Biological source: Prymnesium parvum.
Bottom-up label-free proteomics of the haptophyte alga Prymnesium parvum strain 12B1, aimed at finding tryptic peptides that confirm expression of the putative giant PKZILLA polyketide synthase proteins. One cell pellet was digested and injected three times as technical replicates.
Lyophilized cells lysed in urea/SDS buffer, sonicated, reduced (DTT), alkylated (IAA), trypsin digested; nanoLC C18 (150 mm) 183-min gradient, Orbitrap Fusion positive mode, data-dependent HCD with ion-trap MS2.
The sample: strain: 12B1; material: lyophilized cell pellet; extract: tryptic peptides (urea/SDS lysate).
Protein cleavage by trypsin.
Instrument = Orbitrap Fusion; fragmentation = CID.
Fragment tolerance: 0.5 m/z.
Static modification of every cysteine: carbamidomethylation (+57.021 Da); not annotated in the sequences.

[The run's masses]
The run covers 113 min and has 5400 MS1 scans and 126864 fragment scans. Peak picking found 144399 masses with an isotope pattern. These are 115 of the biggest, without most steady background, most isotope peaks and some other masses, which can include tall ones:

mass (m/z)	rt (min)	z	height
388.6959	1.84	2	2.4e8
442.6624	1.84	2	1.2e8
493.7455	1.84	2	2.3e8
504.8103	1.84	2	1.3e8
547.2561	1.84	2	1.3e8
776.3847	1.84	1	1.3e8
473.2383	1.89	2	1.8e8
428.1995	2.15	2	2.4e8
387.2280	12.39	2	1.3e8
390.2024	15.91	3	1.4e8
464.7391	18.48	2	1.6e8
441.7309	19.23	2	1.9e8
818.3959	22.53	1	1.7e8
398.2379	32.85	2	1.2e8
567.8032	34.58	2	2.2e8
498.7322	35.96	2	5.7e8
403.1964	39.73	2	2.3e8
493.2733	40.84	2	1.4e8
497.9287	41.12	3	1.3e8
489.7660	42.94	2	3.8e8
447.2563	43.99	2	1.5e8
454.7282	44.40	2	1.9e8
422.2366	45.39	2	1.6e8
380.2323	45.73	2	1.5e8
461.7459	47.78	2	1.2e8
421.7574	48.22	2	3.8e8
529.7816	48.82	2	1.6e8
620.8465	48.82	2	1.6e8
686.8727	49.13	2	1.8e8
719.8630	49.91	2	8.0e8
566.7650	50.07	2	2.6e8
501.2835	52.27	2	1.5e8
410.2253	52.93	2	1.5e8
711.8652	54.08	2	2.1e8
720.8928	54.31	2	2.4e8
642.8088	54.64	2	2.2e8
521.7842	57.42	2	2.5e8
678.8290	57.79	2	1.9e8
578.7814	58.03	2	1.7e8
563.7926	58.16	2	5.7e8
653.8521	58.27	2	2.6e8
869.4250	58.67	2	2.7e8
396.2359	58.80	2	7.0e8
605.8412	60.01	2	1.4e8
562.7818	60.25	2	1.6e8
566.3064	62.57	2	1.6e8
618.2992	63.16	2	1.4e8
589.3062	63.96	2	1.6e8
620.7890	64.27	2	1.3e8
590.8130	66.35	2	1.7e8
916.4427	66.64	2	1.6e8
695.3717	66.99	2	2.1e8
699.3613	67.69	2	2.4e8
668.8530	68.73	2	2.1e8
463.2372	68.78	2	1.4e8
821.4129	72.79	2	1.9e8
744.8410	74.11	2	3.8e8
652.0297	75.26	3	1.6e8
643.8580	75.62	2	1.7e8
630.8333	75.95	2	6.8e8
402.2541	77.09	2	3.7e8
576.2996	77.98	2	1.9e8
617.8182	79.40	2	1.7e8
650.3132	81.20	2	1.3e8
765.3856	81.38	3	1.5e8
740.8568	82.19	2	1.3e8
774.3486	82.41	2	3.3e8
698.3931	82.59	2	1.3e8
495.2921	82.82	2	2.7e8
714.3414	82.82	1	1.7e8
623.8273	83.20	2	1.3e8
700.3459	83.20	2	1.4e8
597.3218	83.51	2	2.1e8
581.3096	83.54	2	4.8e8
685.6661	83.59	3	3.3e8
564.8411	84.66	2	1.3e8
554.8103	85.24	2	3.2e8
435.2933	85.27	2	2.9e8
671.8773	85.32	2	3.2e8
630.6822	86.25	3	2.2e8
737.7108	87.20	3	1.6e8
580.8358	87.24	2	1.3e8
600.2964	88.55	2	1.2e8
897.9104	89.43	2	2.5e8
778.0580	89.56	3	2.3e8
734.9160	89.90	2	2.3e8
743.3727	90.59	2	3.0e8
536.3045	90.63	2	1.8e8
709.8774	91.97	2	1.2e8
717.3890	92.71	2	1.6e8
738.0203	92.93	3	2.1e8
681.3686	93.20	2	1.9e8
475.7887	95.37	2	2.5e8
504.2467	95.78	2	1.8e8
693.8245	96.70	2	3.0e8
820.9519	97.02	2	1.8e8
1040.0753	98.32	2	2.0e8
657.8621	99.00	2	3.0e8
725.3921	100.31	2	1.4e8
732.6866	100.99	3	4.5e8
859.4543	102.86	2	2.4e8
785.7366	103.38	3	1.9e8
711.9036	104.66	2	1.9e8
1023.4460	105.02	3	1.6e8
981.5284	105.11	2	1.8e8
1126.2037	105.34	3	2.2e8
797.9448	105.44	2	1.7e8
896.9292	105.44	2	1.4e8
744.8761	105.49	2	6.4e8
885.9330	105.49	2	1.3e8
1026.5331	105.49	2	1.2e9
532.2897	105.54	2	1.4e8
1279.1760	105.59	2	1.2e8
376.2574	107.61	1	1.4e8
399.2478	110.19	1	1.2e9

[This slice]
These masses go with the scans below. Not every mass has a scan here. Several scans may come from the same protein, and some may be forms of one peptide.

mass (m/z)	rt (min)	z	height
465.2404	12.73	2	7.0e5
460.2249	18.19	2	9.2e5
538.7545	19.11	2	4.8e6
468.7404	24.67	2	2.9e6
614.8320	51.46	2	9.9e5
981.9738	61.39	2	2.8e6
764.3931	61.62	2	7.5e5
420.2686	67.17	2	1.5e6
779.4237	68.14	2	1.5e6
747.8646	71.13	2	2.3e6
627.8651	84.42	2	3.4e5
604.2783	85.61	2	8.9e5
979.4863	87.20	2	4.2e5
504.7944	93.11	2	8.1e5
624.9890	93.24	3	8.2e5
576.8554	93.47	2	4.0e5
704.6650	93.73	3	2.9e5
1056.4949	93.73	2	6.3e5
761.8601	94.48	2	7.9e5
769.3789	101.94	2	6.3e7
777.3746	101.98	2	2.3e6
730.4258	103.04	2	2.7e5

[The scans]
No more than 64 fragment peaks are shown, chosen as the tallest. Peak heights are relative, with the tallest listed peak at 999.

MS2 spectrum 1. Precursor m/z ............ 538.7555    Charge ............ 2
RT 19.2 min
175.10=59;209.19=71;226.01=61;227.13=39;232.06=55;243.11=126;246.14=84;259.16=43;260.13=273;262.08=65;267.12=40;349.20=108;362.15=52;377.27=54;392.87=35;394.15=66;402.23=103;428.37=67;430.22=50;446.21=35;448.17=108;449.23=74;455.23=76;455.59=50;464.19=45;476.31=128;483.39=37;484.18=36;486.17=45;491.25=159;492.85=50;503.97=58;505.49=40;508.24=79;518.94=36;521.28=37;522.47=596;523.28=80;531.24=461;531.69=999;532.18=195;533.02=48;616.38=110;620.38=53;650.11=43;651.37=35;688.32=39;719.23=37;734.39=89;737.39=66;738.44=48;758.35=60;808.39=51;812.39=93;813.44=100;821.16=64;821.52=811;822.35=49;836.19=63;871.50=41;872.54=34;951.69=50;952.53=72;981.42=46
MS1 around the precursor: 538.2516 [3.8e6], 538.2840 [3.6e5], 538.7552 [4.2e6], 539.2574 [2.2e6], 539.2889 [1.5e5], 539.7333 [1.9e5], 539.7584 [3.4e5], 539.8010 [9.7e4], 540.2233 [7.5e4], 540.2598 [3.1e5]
Rank 1: unknown

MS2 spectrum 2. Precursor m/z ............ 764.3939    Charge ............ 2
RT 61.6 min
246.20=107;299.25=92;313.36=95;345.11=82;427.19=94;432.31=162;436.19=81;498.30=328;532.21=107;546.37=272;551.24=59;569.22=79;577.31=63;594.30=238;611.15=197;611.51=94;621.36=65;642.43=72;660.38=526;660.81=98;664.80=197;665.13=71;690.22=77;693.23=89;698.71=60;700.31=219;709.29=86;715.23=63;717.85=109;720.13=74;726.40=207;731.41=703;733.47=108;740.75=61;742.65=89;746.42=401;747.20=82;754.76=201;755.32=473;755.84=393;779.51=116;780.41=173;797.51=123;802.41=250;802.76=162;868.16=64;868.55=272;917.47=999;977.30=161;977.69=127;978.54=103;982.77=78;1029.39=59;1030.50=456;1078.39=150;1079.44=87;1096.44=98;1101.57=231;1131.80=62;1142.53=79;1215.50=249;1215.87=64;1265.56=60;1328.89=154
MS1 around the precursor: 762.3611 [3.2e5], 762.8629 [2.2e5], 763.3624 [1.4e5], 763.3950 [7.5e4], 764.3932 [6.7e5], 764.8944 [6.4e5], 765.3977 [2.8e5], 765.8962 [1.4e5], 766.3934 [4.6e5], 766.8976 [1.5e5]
Rank 1: AQLNALDAANNSVAR, probability 99%
From: Pre-mRNA-splicing factor SPF27 (AB1Y20_005183, A0AB34J4P8)
Peak annotations: y2 = 246.20, b3 = 313.36, y3 = 345.11, b4 = 427.19, y4 = 432.31, b5 = 498.30, y5 = 546.37, y11^2 = 551.24, b6-NH3 = 594.30, b6 = 611.51, y6-H2O = 642.43, y6 = 660.38, y13^2 = 664.80, b7-NH3 = 709.29, y14-H2O^2 = 720.13, b7 = 726.40, y7 = 731.41, p-H2O^2 = 755.32, b8-H2O = 779.51, b8-NH3 = 780.41, b8 = 797.51, y8 = 802.41, b9 = 868.55, y9 = 917.47, y10 = 1030.50, b11 = 1096.44, y11 = 1101.57, y12 = 1215.50, b13-NH3 = 1265.56

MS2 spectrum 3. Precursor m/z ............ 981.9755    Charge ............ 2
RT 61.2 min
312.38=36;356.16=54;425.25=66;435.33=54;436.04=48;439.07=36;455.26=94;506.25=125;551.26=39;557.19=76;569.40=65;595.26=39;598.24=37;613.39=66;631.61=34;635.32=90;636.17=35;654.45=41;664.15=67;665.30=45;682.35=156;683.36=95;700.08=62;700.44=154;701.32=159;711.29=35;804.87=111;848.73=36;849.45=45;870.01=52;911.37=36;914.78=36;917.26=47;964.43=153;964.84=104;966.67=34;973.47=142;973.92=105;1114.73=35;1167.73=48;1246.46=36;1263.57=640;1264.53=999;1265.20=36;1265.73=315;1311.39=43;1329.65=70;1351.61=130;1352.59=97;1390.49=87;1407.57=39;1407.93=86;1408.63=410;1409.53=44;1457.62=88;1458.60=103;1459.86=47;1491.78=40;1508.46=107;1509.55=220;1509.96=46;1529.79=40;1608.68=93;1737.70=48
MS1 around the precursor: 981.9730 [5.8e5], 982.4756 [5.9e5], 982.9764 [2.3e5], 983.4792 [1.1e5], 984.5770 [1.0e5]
Rank 1: IIEVTGSPSTEDVEASNSK, probability 99%
From: Mitogen-activated protein kinase (AB1Y20_002178, A0AB34J770)
Peak annotations: b3 = 356.16, y4 = 435.33, b4 = 455.26, y5 = 506.25, b6-H2O = 595.26, b6 = 613.39, y6 = 635.32, y6+i = 636.17, b7-H2O = 682.35, b7 = 700.44, y16^2 = 804.87, y8 = 849.45, p-NH3^2 = 973.92, y12-NH3 = 1246.46, y12 = 1263.57, y14 = 1407.57, b14 = 1457.62, y15-NH3 = 1491.78

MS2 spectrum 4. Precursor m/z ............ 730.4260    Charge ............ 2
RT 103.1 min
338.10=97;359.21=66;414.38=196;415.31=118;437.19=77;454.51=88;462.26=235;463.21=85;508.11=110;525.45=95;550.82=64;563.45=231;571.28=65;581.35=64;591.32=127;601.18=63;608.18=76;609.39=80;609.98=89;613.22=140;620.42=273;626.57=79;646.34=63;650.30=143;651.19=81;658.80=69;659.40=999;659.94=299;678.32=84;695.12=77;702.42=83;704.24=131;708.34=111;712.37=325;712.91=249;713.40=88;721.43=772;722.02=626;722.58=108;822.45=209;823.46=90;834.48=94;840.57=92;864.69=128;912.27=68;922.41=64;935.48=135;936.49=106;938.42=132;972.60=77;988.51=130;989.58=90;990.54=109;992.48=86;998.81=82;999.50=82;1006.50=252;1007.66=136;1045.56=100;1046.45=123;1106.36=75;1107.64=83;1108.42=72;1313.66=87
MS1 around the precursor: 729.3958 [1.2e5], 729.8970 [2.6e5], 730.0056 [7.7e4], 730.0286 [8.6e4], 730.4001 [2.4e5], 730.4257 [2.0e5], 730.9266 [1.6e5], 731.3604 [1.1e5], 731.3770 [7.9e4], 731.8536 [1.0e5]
Rank 1: QLLVATLTGTPFAK, probability 99%
From: Uncharacterized protein (AB1Y20_012781, A0AB34IJT5)
Peak annotations: b3-NH3 = 338.10, b4-NH3 = 437.19, b4 = 454.51, y4 = 462.26, y4+i = 463.21, b5 = 525.45, y5 = 563.45, b6-NH3 = 609.39, y12^2 = 609.98, y6 = 620.42, b6 = 626.57, b8-H2O = 822.45, y8 = 834.48, b8 = 840.57, y9 = 935.48, y10-H2O = 988.51, y10-H2O+i = 989.58, y10 = 1006.50, y10+i = 1007.66, b13 = 1313.66

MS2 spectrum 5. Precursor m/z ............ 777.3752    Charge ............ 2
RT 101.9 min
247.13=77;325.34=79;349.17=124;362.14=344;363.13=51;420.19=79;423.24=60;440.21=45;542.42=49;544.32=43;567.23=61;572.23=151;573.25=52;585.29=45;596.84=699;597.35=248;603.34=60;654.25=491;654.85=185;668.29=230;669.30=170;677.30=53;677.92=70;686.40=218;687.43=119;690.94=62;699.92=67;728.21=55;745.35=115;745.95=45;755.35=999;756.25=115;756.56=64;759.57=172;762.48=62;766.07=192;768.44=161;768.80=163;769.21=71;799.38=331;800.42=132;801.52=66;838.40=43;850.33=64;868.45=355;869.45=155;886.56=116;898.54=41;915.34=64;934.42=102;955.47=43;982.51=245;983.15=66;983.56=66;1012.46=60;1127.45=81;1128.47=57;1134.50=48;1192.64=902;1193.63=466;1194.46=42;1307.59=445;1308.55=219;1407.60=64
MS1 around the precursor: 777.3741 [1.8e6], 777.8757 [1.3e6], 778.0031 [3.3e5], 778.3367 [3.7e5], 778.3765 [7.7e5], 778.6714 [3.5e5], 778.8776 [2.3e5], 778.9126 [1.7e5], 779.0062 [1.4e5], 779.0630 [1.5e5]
Rank 1: VFDPLNLSTM(ox)ASDK, probability 99%
From: Uncharacterized protein (AB1Y20_005366, A0AB34J3Y5)
Peak annotations: b2 = 247.13, y3 = 349.17, b3 = 362.14, b3+i = 363.13, y4 = 420.19, a5 = 544.32, y5 = 567.23, b5 = 572.23, b5+i = 573.25, y11^2 = 596.84, y12^2 = 654.25, y6 or b6-H2O = 668.29, b6 = 686.40, b6+i = 687.43, y7 = 755.35, y7+i = 756.25, p-H2O^2 = 768.44, b7 = 799.38, b7+i = 800.42, y8-H2O = 850.33, y8 = 868.45, b8 = 886.56, y9 = 982.51, b10 = 1134.50, y11 = 1192.64, y11+i = 1193.63, y12 = 1307.59, y12+i = 1308.55, b13 = 1407.60

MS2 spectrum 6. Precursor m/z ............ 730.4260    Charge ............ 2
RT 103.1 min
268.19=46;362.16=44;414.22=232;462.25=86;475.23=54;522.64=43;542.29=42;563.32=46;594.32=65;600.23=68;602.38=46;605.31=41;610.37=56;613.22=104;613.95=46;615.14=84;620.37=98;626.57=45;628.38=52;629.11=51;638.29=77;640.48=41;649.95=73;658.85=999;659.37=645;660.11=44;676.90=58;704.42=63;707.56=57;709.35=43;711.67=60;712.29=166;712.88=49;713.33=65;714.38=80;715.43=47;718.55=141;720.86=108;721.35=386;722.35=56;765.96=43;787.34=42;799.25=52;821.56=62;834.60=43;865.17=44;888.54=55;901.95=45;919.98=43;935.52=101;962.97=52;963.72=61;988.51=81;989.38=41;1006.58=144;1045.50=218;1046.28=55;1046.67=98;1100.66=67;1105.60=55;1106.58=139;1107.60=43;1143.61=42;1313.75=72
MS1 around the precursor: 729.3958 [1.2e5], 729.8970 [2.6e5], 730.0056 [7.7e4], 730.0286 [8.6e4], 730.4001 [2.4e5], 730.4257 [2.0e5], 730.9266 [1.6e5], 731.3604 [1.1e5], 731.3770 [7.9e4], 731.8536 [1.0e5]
Same precursor as scan 4 and at about the same time. Shared peaks include that scan's y4, y5, y6, y8, y9 and y10.
Rank 1: QLLVATLTGTPFAK, probability 99%
From: Uncharacterized protein (AB1Y20_012781, A0AB34IJT5)
Peak annotations: y4 = 462.25, y5 = 563.32, y6-H2O = 602.38, y6 = 620.37, y7-NH3 = 704.42, y7 = 721.35, y8 = 834.60, y9 = 935.52, y10-H2O = 988.51, y10-H2O+i = 989.38, y10 = 1006.58, y11 = 1105.60

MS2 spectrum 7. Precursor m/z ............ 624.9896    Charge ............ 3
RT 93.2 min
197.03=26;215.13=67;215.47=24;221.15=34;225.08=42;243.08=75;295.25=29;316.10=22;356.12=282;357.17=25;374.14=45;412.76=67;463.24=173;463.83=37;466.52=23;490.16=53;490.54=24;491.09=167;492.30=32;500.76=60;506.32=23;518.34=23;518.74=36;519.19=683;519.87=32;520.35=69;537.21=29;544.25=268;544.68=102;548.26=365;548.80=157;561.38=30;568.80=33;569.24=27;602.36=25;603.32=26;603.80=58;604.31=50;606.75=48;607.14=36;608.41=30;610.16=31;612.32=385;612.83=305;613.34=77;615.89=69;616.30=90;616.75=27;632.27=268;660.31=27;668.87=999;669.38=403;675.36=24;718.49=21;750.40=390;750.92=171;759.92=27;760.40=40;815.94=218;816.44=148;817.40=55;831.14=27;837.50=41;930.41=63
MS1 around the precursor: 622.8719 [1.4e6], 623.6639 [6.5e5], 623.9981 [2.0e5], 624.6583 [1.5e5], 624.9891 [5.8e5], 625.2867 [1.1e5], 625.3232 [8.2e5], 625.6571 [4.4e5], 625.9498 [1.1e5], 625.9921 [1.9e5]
Rank 1: EIMYLQGLTGHDNIIR, probability 99%
From: Mitogen-activated protein kinase (AB1Y20_002178, A0AB34J770)
Peak annotations: a2 = 215.13, b2-H2O = 225.08, b2 = 243.08, b3-H2O = 356.12, b3-H2O+i = 357.17, b3 = 374.14, y8^2 = 463.24, b4 = 537.21, b10-H2O^2 or y14^3 = 544.68, y10^2 = 548.26, y11^2 = 612.32, b5-H2O = 632.27, y12^2 = 668.87, y13^2 = 750.40, b6-H2O = 760.40, y14^2 = 815.94

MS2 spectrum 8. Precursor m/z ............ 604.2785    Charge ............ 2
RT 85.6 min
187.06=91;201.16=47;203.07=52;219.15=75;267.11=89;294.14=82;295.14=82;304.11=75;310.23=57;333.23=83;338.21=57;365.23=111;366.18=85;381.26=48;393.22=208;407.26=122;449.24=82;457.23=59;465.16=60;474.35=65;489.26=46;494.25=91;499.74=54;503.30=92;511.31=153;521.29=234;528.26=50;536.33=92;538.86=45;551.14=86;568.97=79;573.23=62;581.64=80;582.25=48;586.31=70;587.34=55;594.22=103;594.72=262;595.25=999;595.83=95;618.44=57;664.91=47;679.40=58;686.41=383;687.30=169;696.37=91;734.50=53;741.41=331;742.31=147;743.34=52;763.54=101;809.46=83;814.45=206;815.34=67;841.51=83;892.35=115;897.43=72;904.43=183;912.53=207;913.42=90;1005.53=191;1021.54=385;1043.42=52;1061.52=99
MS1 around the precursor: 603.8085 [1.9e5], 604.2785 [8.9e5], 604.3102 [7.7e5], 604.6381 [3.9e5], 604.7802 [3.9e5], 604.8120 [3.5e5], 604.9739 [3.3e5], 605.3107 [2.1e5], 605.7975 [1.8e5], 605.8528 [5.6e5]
Rank 1: MATYFNFSAR, probability 99%
From: Mitogen-activated protein kinase (AB1Y20_002178, A0AB34J770)
Peak annotations: b2 = 203.07, b3 = 304.11, y3 = 333.23, b4-H2O = 449.24, y8^2 = 503.30, y9^2 = 538.86, a5 = 586.31, y5 = 594.22, p-H2O^2 = 595.25, y6 = 741.41, y6+i = 742.31, y7 = 904.43, y8 = 1005.53

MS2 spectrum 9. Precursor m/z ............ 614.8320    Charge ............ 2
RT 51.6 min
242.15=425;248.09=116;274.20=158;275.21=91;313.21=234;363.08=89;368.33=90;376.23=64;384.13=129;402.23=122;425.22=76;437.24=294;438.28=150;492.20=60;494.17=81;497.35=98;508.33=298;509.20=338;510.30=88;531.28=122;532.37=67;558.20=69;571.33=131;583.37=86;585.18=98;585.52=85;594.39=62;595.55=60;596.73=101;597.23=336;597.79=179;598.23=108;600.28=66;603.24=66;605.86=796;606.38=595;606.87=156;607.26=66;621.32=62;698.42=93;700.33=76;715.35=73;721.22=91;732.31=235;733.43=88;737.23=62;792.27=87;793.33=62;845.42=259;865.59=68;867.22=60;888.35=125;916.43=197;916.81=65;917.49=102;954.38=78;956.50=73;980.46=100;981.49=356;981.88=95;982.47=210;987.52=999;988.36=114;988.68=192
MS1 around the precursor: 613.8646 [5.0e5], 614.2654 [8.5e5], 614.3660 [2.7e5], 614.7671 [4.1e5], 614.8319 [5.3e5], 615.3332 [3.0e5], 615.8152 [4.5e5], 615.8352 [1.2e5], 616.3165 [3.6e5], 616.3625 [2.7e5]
Rank 1: IQAALNSENLR, probability 99%
From: cGMP-dependent protein kinase (AB1Y20_001277, A0AB34K777)
Peak annotations: b2 = 242.15, b3 = 313.21, b4 = 384.13, y3 = 402.23, b5 = 497.35, y4 = 531.28, y10^2 = 558.20, a6 = 583.37, b6-NH3 = 594.39, y5-H2O = 600.28, p-H2O^2 = 605.86, b7 = 698.42, y6-NH3 = 715.35, y6 = 732.31, y6+i = 733.43, y7 = 845.42, y8 = 916.43, y9 = 987.52, y9+i = 988.36

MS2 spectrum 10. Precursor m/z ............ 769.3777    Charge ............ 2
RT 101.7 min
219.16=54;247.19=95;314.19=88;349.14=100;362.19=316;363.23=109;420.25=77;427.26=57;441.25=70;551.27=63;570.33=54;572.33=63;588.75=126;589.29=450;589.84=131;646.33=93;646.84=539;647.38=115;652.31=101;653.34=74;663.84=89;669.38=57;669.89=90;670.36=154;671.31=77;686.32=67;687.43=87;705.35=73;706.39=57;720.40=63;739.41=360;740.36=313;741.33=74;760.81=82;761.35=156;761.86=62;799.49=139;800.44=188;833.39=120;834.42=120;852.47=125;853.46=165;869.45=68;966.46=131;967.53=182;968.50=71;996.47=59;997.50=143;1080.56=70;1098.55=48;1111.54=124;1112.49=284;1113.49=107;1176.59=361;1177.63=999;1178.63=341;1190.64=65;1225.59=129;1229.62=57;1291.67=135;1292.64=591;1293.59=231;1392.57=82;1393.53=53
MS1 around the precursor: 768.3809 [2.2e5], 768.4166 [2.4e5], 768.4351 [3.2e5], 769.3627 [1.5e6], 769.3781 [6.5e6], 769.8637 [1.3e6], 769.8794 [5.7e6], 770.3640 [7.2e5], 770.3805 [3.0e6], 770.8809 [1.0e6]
Against scan 5, the neutral mass is about 15.99 Da lighter. Shared peaks include scan 5's b2, b3, b5, b6, b7, y3 and y4. Moved by the same mass: that scan's y5 to 551.27, y7 to 739.41, y8 to 852.47, y9 to 966.46, y11 to 1176.59.
Rank 1: VFDPLNLSTMASDK, probability 99%
From: Uncharacterized protein (AB1Y20_005366, A0AB34J3Y5)
Peak annotations: a2 = 219.16, b2 = 247.19, y3 = 349.14, b3 = 362.19, b3+i = 363.23, y4 = 420.25, b4-H2O = 441.25, y5 = 551.27, b5 = 572.33, y11^2 = 589.29, y12^2 = 646.33, y6 = 652.31, b6-NH3 = 669.38, b6 = 686.32, y7 = 739.41, b7 = 799.49, y8-H2O = 834.42, y8 = 852.47, b8-NH3 = 869.45, y9 = 966.46, y11 = 1176.59, y12 = 1291.67

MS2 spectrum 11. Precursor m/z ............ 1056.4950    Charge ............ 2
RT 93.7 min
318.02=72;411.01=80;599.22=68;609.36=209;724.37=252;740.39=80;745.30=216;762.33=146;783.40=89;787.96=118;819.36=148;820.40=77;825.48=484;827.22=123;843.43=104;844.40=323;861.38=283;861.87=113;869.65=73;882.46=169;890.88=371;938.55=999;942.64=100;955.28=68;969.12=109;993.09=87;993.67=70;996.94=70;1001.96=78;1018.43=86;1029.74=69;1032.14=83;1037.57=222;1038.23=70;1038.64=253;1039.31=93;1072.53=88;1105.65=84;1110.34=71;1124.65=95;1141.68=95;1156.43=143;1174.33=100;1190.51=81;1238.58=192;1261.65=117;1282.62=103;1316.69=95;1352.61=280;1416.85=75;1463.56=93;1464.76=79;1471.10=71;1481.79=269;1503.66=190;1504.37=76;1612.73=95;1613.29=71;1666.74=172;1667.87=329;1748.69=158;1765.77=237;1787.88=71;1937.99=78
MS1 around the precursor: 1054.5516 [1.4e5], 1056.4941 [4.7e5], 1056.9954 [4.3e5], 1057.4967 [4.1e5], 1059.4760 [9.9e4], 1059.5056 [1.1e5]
Rank 1: AMELGEENNSVLTDYVATR, probability 99%
From: Mitogen-activated protein kinase (AB1Y20_002178, A0AB34J770)
Peak annotations: y5 = 609.36, y6 = 724.37, y7 = 825.48, y16^2 = 890.88, y8 = 938.55, y9 = 1037.57, y10 = 1124.65, b11-H2O = 1156.43, y11 = 1238.58, y12 = 1352.61, y13 = 1481.79, b14 = 1503.66, b15 = 1666.74, y15 = 1667.87, b16-NH3 = 1748.69, b16 = 1765.77, b18 = 1937.99

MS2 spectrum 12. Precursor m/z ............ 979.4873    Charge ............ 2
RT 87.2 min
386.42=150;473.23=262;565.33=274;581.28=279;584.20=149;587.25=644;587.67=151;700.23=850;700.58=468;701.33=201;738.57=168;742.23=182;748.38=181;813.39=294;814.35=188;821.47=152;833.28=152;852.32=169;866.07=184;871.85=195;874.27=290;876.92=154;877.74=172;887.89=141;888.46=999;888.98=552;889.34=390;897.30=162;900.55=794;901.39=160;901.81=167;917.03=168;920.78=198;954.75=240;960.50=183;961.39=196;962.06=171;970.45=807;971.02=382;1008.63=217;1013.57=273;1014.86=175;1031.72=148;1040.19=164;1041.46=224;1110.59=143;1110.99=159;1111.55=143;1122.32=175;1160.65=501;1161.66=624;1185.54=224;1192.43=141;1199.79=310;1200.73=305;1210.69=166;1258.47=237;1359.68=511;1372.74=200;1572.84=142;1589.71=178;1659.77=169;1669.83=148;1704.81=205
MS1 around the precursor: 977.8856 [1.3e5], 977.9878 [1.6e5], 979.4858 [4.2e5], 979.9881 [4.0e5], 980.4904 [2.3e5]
Rank 1: NLAAGTACGELSILNSNPR, probability 99%
From: cGMP-dependent protein kinase (AB1Y20_001277, A0AB34K777)
Peak annotations: y3 = 386.42, y4 = 473.23, b7-H2O = 581.28, y5 = 587.25, y6 = 700.23, b8-NH3 = 742.23, y7 = 813.39, y7+i = 814.35, y17^2 = 866.07, y8 = 900.55, y8+i = 901.39, p-H2O^2 = 970.45, y9 = 1013.57, b11-NH3 = 1041.46, y11 = 1199.79, b13 = 1258.47, y12 = 1359.68, b16 = 1572.84, y16 = 1659.77, b17-NH3 = 1669.83

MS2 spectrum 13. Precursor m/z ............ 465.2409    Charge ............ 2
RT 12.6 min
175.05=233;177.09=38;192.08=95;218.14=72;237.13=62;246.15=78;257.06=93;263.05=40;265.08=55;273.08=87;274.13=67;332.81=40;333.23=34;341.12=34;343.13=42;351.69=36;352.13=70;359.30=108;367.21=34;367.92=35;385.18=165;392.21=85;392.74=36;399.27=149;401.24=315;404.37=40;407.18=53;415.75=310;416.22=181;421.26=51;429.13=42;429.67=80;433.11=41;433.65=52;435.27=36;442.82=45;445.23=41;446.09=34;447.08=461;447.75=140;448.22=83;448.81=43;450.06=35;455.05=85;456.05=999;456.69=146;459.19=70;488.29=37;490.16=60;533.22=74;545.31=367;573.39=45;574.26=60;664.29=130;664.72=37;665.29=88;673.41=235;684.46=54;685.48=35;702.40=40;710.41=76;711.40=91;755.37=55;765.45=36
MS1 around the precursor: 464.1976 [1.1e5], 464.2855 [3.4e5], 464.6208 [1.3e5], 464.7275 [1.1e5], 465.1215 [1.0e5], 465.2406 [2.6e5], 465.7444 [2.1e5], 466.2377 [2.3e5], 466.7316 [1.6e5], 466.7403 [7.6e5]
Rank 1: AGQQGELAR, probability 99%
From: cGMP-dependent protein kinase (AB1Y20_001277, A0AB34K777)
Peak annotations: y1 = 175.05, y2 = 246.15, b3 = 257.06, y5^2 = 273.08, y3 = 359.30, b4-H2O = 367.21, b4 = 385.18, y7^2 = 401.24, y8^2 = 429.67, p-H2O^2 = 456.05, y4 = 488.29, y5 = 545.31, y6 = 673.41, b7 = 684.46, b8 = 755.37

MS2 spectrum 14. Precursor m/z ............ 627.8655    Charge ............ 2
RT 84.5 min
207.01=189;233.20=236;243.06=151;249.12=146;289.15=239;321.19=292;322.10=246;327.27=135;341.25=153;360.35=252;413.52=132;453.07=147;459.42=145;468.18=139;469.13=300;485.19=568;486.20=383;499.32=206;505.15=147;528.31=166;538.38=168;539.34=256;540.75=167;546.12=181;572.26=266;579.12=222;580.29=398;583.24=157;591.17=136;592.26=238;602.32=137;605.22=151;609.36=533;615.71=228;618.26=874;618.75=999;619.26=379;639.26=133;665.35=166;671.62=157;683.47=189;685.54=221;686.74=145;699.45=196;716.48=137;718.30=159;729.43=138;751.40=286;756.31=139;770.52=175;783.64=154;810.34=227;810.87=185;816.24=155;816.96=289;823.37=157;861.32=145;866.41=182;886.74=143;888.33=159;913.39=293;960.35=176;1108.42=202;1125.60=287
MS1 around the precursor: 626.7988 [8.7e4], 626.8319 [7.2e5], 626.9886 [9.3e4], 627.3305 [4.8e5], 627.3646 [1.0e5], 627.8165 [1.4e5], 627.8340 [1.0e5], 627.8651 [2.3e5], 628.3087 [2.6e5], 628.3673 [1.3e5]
Rank 1: ELVEVLSPQLK, probability 99%
From: Uncharacterized protein (AB1Y20_012781, A0AB34IJT5)
Peak annotations: b2 = 243.06, b4-H2O = 453.07, y4-NH3 = 468.18, y4 = 485.19, y5 = 572.26, p-H2O^2 = 618.75, b6-H2O = 665.35, b6 = 683.47, y8 = 913.39, y10 = 1125.60

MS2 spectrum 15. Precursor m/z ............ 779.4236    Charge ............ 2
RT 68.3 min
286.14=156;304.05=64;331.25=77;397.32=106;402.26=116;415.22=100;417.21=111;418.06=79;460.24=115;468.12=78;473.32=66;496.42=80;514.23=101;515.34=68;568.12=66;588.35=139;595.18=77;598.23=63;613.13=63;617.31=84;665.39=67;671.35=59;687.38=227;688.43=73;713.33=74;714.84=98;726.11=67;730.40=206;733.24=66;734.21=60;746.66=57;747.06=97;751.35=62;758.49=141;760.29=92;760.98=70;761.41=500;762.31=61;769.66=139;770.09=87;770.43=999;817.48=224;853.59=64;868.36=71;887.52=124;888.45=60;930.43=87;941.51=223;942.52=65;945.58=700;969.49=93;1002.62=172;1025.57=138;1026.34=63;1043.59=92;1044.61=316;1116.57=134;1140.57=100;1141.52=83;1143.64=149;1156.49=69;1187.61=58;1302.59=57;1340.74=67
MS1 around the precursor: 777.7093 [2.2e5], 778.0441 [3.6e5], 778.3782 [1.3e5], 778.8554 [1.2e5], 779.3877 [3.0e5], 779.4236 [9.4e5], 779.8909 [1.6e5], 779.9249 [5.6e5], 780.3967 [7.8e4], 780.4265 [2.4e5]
Rank 1: EVGEVVGASLNDIKK, probability 99%
From: Ubiquitin (AB1Y20_022482, A0AB34JJ48)
Peak annotations: b3 = 286.14, b4-H2O = 397.32, b4 = 415.22, y9^2 = 473.32, b5 = 514.23, b6-H2O = 595.18, y5 = 617.31, y13^2 = 665.39, y14^2 = 714.84, y6 = 730.40, p-H2O^2 = 770.43, y7 = 817.48, b10 = 941.51, b10+i = 942.52, y9 = 945.58, y10 = 1044.61, y11 = 1143.64

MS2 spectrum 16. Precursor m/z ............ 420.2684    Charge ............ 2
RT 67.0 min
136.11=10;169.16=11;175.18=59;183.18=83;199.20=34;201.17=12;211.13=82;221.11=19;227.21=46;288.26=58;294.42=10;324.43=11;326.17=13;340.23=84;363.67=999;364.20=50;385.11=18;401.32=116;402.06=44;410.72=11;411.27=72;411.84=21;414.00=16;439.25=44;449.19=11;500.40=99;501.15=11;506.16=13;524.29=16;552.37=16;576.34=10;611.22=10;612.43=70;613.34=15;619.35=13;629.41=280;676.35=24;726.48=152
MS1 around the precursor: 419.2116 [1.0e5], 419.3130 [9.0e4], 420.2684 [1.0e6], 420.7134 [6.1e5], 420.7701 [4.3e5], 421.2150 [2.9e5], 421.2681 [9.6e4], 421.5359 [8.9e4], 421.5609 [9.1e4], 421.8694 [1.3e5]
Rank 1: LPEVIIR, probability 99%
From: Sm domain-containing protein (AB1Y20_013565, A0AB34II40)
Peak annotations: y1 = 175.18, a2 = 183.18, b2 = 211.13, y2 = 288.26, b3 = 340.23, y6^2 = 363.67, y3 = 401.32, b4 = 439.25, y4 = 500.40, y5-NH3 = 612.43, y5-NH3+i = 613.34, y5 = 629.41, y6 = 726.48

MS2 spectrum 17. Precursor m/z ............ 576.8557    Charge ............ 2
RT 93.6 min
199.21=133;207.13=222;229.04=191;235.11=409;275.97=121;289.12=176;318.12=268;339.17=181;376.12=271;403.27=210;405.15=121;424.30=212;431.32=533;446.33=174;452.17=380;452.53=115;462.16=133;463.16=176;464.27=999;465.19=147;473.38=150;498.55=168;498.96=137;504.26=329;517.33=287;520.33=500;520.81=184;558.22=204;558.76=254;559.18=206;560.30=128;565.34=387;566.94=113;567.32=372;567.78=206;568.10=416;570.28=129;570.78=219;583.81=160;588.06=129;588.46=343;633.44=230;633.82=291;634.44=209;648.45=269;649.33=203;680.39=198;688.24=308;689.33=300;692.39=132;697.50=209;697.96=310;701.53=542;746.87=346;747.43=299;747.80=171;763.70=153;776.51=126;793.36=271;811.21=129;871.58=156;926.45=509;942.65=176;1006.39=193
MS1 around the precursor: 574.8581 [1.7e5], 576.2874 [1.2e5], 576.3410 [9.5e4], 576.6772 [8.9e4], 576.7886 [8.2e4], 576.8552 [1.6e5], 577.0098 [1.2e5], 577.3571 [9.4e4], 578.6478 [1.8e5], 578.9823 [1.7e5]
Rank 1: LPAGILAATLGR, probability 99%
From: AAA+ ATPase domain-containing protein (AB1Y20_018321, A0AB34JQG8)
Peak annotations: b4 = 339.17, a5 = 424.30, y4 = 446.33, b5 = 452.17, y5 = 517.33, y11^2 = 520.33, b6 = 565.34, p-H2O^2 = 568.10, y6 = 588.46, y7 = 701.53, y9 = 871.58, y10 = 942.65

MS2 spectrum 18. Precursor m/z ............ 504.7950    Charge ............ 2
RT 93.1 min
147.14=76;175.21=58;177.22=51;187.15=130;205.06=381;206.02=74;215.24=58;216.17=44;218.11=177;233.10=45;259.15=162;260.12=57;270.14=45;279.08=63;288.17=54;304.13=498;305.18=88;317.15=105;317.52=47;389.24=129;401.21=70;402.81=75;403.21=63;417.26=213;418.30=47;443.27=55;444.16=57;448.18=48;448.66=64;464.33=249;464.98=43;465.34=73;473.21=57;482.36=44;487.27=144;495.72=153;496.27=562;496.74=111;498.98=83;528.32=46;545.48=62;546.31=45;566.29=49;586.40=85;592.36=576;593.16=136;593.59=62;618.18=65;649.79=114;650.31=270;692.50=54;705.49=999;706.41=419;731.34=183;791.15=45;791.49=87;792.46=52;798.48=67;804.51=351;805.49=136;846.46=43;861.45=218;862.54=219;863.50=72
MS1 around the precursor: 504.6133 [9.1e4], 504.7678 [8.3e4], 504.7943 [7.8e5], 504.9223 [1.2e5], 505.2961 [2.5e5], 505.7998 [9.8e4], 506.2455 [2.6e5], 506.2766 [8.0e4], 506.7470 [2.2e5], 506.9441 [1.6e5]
Rank 1: FGVLQFVAK, probability 99%
From: Aldehyde dehydrogenase (AB1Y20_007658, A0AB34IY75)
Peak annotations: y1 = 147.14, a2 = 177.22, b2-H2O = 187.15, b2 = 205.06, y2 = 218.11, b3 = 304.13, y3 = 317.15, a4 = 389.24, y7^2 = 402.81, b4 = 417.26, b4+i = 418.30, y4 = 464.33, p-H2O^2 = 496.27, b5-NH3 = 528.32, y5 = 592.36, b6 = 692.50, y6 = 705.49, y6+i = 706.41, b7 = 791.49, b7+i = 792.46, y7 = 804.51, y7+i = 805.49, y8 = 861.45, b8 = 862.54, b8+i = 863.50

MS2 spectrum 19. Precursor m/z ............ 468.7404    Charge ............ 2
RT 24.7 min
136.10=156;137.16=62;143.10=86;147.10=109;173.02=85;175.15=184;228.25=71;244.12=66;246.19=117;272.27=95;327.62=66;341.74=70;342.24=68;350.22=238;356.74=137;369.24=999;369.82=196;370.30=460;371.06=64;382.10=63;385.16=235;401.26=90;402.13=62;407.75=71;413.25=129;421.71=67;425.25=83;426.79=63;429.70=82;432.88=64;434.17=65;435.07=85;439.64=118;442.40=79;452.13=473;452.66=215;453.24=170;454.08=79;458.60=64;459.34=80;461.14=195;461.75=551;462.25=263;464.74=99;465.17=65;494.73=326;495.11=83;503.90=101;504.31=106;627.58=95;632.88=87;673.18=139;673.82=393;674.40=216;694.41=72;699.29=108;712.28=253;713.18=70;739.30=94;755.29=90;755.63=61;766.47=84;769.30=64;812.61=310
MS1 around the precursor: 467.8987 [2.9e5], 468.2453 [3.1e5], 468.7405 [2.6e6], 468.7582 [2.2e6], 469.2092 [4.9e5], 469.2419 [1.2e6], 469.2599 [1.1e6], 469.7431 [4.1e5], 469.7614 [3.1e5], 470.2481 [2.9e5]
Rank 1: unidentified

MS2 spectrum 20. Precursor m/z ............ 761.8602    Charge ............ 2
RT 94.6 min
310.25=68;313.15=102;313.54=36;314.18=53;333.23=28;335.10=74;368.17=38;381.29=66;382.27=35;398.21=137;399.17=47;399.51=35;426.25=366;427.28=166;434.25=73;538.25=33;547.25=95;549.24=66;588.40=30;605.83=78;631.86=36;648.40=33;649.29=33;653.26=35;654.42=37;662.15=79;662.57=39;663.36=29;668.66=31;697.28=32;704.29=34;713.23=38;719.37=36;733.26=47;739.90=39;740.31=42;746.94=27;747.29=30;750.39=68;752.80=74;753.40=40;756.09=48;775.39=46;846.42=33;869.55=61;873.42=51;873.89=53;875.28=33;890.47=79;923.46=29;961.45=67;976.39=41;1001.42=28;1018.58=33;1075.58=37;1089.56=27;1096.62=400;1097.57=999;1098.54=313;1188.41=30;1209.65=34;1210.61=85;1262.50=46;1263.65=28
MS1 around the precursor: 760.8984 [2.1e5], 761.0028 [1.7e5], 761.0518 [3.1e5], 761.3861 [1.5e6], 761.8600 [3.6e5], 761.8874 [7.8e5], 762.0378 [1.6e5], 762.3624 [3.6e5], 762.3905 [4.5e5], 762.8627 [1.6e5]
Rank 1: FLDEQDLDLVCR, probability 90%
From: Serine/threonine-protein phosphatase (AB1Y20_008821, A0AB34IUE2)
Peak annotations: y2 = 335.10, y3 = 434.25, y4 = 547.25, y5 = 662.15, y6 = 775.39, y7-NH3 = 873.42, y7 = 890.47, b8 = 976.39, y8-NH3 = 1001.42, y8 = 1018.58, b9 = 1089.56, b10 = 1188.41, y10 = 1262.50, y10+i = 1263.65

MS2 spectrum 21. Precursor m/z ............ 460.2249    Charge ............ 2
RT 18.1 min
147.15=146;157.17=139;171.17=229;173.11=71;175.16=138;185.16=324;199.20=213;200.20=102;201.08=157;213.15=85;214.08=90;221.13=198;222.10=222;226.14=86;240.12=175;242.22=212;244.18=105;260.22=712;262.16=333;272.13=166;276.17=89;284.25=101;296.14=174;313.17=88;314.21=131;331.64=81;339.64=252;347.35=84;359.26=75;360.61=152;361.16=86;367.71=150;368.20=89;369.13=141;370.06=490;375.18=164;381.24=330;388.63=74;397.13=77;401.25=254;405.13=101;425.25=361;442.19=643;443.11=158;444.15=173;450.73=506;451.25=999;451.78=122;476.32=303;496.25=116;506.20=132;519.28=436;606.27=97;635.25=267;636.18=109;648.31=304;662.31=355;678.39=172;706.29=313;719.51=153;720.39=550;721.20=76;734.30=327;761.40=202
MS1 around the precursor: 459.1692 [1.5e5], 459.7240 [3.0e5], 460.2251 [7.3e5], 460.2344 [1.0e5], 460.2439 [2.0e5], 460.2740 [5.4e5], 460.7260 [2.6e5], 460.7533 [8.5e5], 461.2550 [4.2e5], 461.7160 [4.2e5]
Rank 1: SALEGEASR, probability 55%
From: Uncharacterized protein (AB1Y20_012781, A0AB34IJT5), if the peptide is right
Peak annotations: y1-H2O = 157.17, y1 = 175.16, a3 or y2-H2O = 244.18, y5^2 = 260.22, y2 = 262.16, b3 = 272.13, y7^2 = 381.24, b4 = 401.25, p-H2O^2 = 451.25, y5 = 519.28, y6 = 648.31, y7 = 761.40

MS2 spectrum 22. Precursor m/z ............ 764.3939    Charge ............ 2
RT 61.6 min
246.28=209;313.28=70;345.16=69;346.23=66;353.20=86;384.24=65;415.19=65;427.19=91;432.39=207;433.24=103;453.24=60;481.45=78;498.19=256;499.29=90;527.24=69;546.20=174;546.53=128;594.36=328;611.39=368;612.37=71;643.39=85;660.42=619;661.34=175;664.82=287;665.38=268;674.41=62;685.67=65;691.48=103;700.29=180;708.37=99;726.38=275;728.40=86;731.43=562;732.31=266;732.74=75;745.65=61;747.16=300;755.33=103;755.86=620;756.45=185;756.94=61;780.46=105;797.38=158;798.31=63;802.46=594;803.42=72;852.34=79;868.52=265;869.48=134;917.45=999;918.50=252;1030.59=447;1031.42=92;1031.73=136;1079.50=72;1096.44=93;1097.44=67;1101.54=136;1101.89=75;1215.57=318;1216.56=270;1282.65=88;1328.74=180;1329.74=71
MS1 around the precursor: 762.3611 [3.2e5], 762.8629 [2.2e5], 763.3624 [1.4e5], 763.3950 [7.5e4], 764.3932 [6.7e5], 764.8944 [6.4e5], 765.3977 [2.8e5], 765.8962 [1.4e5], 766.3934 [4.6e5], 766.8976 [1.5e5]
Same precursor as scan 2 and at about the same time. The peaks in common include scan 2's y6, y7, y8, y9, y10, y11, y12 and y13^2.
Rank 1: AQLNALDAANNSVAR, probability 99%
From: Pre-mRNA-splicing factor SPF27 (AB1Y20_005183, A0AB34J4P8)
Peak annotations: y2 = 246.28, b3 = 313.28, y3 = 345.16, y4-NH3 = 415.19, b4 = 427.19, y4 = 432.39, b5-NH3 = 481.45, b5 = 498.19, b5+i = 499.29, y5 = 546.20, b6-NH3 = 594.36, b6 = 611.39, b6+i = 612.37, y6-NH3 = 643.39, y6 = 660.42, y6+i = 661.34, y13^2 = 664.82, b7-H2O = 708.37, b7 = 726.38, y7 = 731.43, y7+i = 732.31, p-H2O^2 = 755.86, b8-NH3 = 780.46, b8 = 797.38, b8+i = 798.31, y8 = 802.46, y8+i = 803.42, b9 = 868.52, b9+i = 869.48, y9 = 917.45, y9+i = 918.50, y10 = 1030.59, y10+i = 1031.42, b11-NH3 = 1079.50, b11 = 1096.44, b11+i = 1097.44, y11 = 1101.54, y12 = 1215.57, y12+i = 1216.56, b13 = 1282.65, y13 = 1328.74, y13+i = 1329.74

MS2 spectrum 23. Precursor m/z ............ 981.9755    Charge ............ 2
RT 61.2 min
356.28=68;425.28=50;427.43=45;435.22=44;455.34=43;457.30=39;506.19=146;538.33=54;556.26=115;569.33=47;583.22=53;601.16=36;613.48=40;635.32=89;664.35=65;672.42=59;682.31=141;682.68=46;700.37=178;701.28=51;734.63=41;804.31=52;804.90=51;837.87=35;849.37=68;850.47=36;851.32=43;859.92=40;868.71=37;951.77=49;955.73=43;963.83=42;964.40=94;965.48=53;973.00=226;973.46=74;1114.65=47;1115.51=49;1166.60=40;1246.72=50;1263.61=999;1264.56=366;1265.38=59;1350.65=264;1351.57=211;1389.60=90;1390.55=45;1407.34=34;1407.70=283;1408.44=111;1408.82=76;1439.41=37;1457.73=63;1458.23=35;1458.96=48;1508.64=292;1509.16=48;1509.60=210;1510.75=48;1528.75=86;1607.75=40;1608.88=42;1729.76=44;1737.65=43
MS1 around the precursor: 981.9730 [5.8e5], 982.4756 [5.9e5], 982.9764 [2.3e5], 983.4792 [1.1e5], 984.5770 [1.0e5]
The same precursor as scan 3 and at about the same time. Shared peaks include that scan's b7, b14, y4, y5, y6, y8, y12 and y14.
Rank 1: IIEVTGSPSTEDVEASNSK, probability 99%
From: Mitogen-activated protein kinase (AB1Y20_002178, A0AB34J770)
Peak annotations: b3 = 356.28, a4 = 427.43, y4 = 435.22, b4 = 455.34, y5 = 506.19, b5-H2O = 538.33, b5 = 556.26, b6 = 613.48, y6 = 635.32, a7 = 672.42, b7-H2O = 682.31, b7 = 700.37, b7+i = 701.28, y16^2 = 804.31, y8 = 849.37, y8+i = 850.47, p-H2O^2 = 973.00, b11 = 1114.65, y11 = 1166.60, y12 = 1263.61, y12+i = 1264.56, y13 = 1350.65, y13+i = 1351.57, y14-H2O = 1389.60, y14 = 1407.70, b14 = 1457.73, y15 = 1508.64, b15 = 1528.75, y16 = 1607.75, y16+i = 1608.88, b17 = 1729.76

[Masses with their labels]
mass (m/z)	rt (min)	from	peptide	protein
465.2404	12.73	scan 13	AGQQGELAR	cGMP-dependent protein kinase (A0AB34K777)
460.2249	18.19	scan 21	SALEGEASR (uncertain)	Uncharacterized protein (A0AB34IJT5), if the peptide is right
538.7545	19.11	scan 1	unlabelled	-
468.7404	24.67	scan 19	unlabelled	-
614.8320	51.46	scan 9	IQAALNSENLR	cGMP-dependent protein kinase (A0AB34K777)
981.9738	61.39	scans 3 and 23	IIEVTGSPSTEDVEASNSK	Mitogen-activated protein kinase (A0AB34J770)
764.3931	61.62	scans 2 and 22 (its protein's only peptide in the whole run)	AQLNALDAANNSVAR	Pre-mRNA-splicing factor SPF27 (A0AB34J4P8) (rests on one peptide)
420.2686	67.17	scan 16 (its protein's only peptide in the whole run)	LPEVIIR	Sm domain-containing protein (A0AB34II40) (rests on one peptide)
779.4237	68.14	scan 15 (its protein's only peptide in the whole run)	EVGEVVGASLNDIKK	Ubiquitin (A0AB34JJ48) (rests on one peptide)
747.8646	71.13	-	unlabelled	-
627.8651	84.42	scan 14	ELVEVLSPQLK	Uncharacterized protein (A0AB34IJT5)
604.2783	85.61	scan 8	MATYFNFSAR	Mitogen-activated protein kinase (A0AB34J770)
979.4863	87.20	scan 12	NLAAGTACGELSILNSNPR	cGMP-dependent protein kinase (A0AB34K777)
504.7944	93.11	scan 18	FGVLQFVAK	Aldehyde dehydrogenase (A0AB34IY75)
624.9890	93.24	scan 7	EIMYLQGLTGHDNIIR	Mitogen-activated protein kinase (A0AB34J770)
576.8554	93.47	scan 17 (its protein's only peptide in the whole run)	LPAGILAATLGR	AAA+ ATPase domain-containing protein (A0AB34JQG8) (rests on one peptide)
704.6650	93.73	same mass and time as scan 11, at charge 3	AMELGEENNSVLTDYVATR	Mitogen-activated protein kinase (A0AB34J770)
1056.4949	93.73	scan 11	AMELGEENNSVLTDYVATR	Mitogen-activated protein kinase (A0AB34J770)
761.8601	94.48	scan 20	FLDEQDLDLVCR	Serine/threonine-protein phosphatase (A0AB34IUE2)
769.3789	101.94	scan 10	VFDPLNLSTMASDK	Uncharacterized protein (A0AB34J3Y5)
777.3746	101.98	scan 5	VFDPLNLSTM(ox)ASDK	Uncharacterized protein (A0AB34J3Y5)
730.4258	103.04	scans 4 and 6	QLLVATLTGTPFAK	Uncharacterized protein (A0AB34IJT5)

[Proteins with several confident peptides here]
- Scans 3, 7, 8, 11 and 23: 4 peptides of Mitogen-activated protein kinase (AB1Y20_002178, A0AB34J770). These scans cover residues 63-78, 166-184, 233-251 and 354-363 of its 366 residues.
- Scans 4, 6 and 14: 2 peptides of Uncharacterized protein (AB1Y20_012781, A0AB34IJT5). These scans cover residues 554-564 and 938-951 of its 1175 residues. Scan 21 may belong here too.
- Scans 9, 12 and 13: 3 peptides of cGMP-dependent protein kinase (AB1Y20_001277, A0AB34K777). These scans cover residues 114-132, 342-352 and 526-534 of its 943 residues.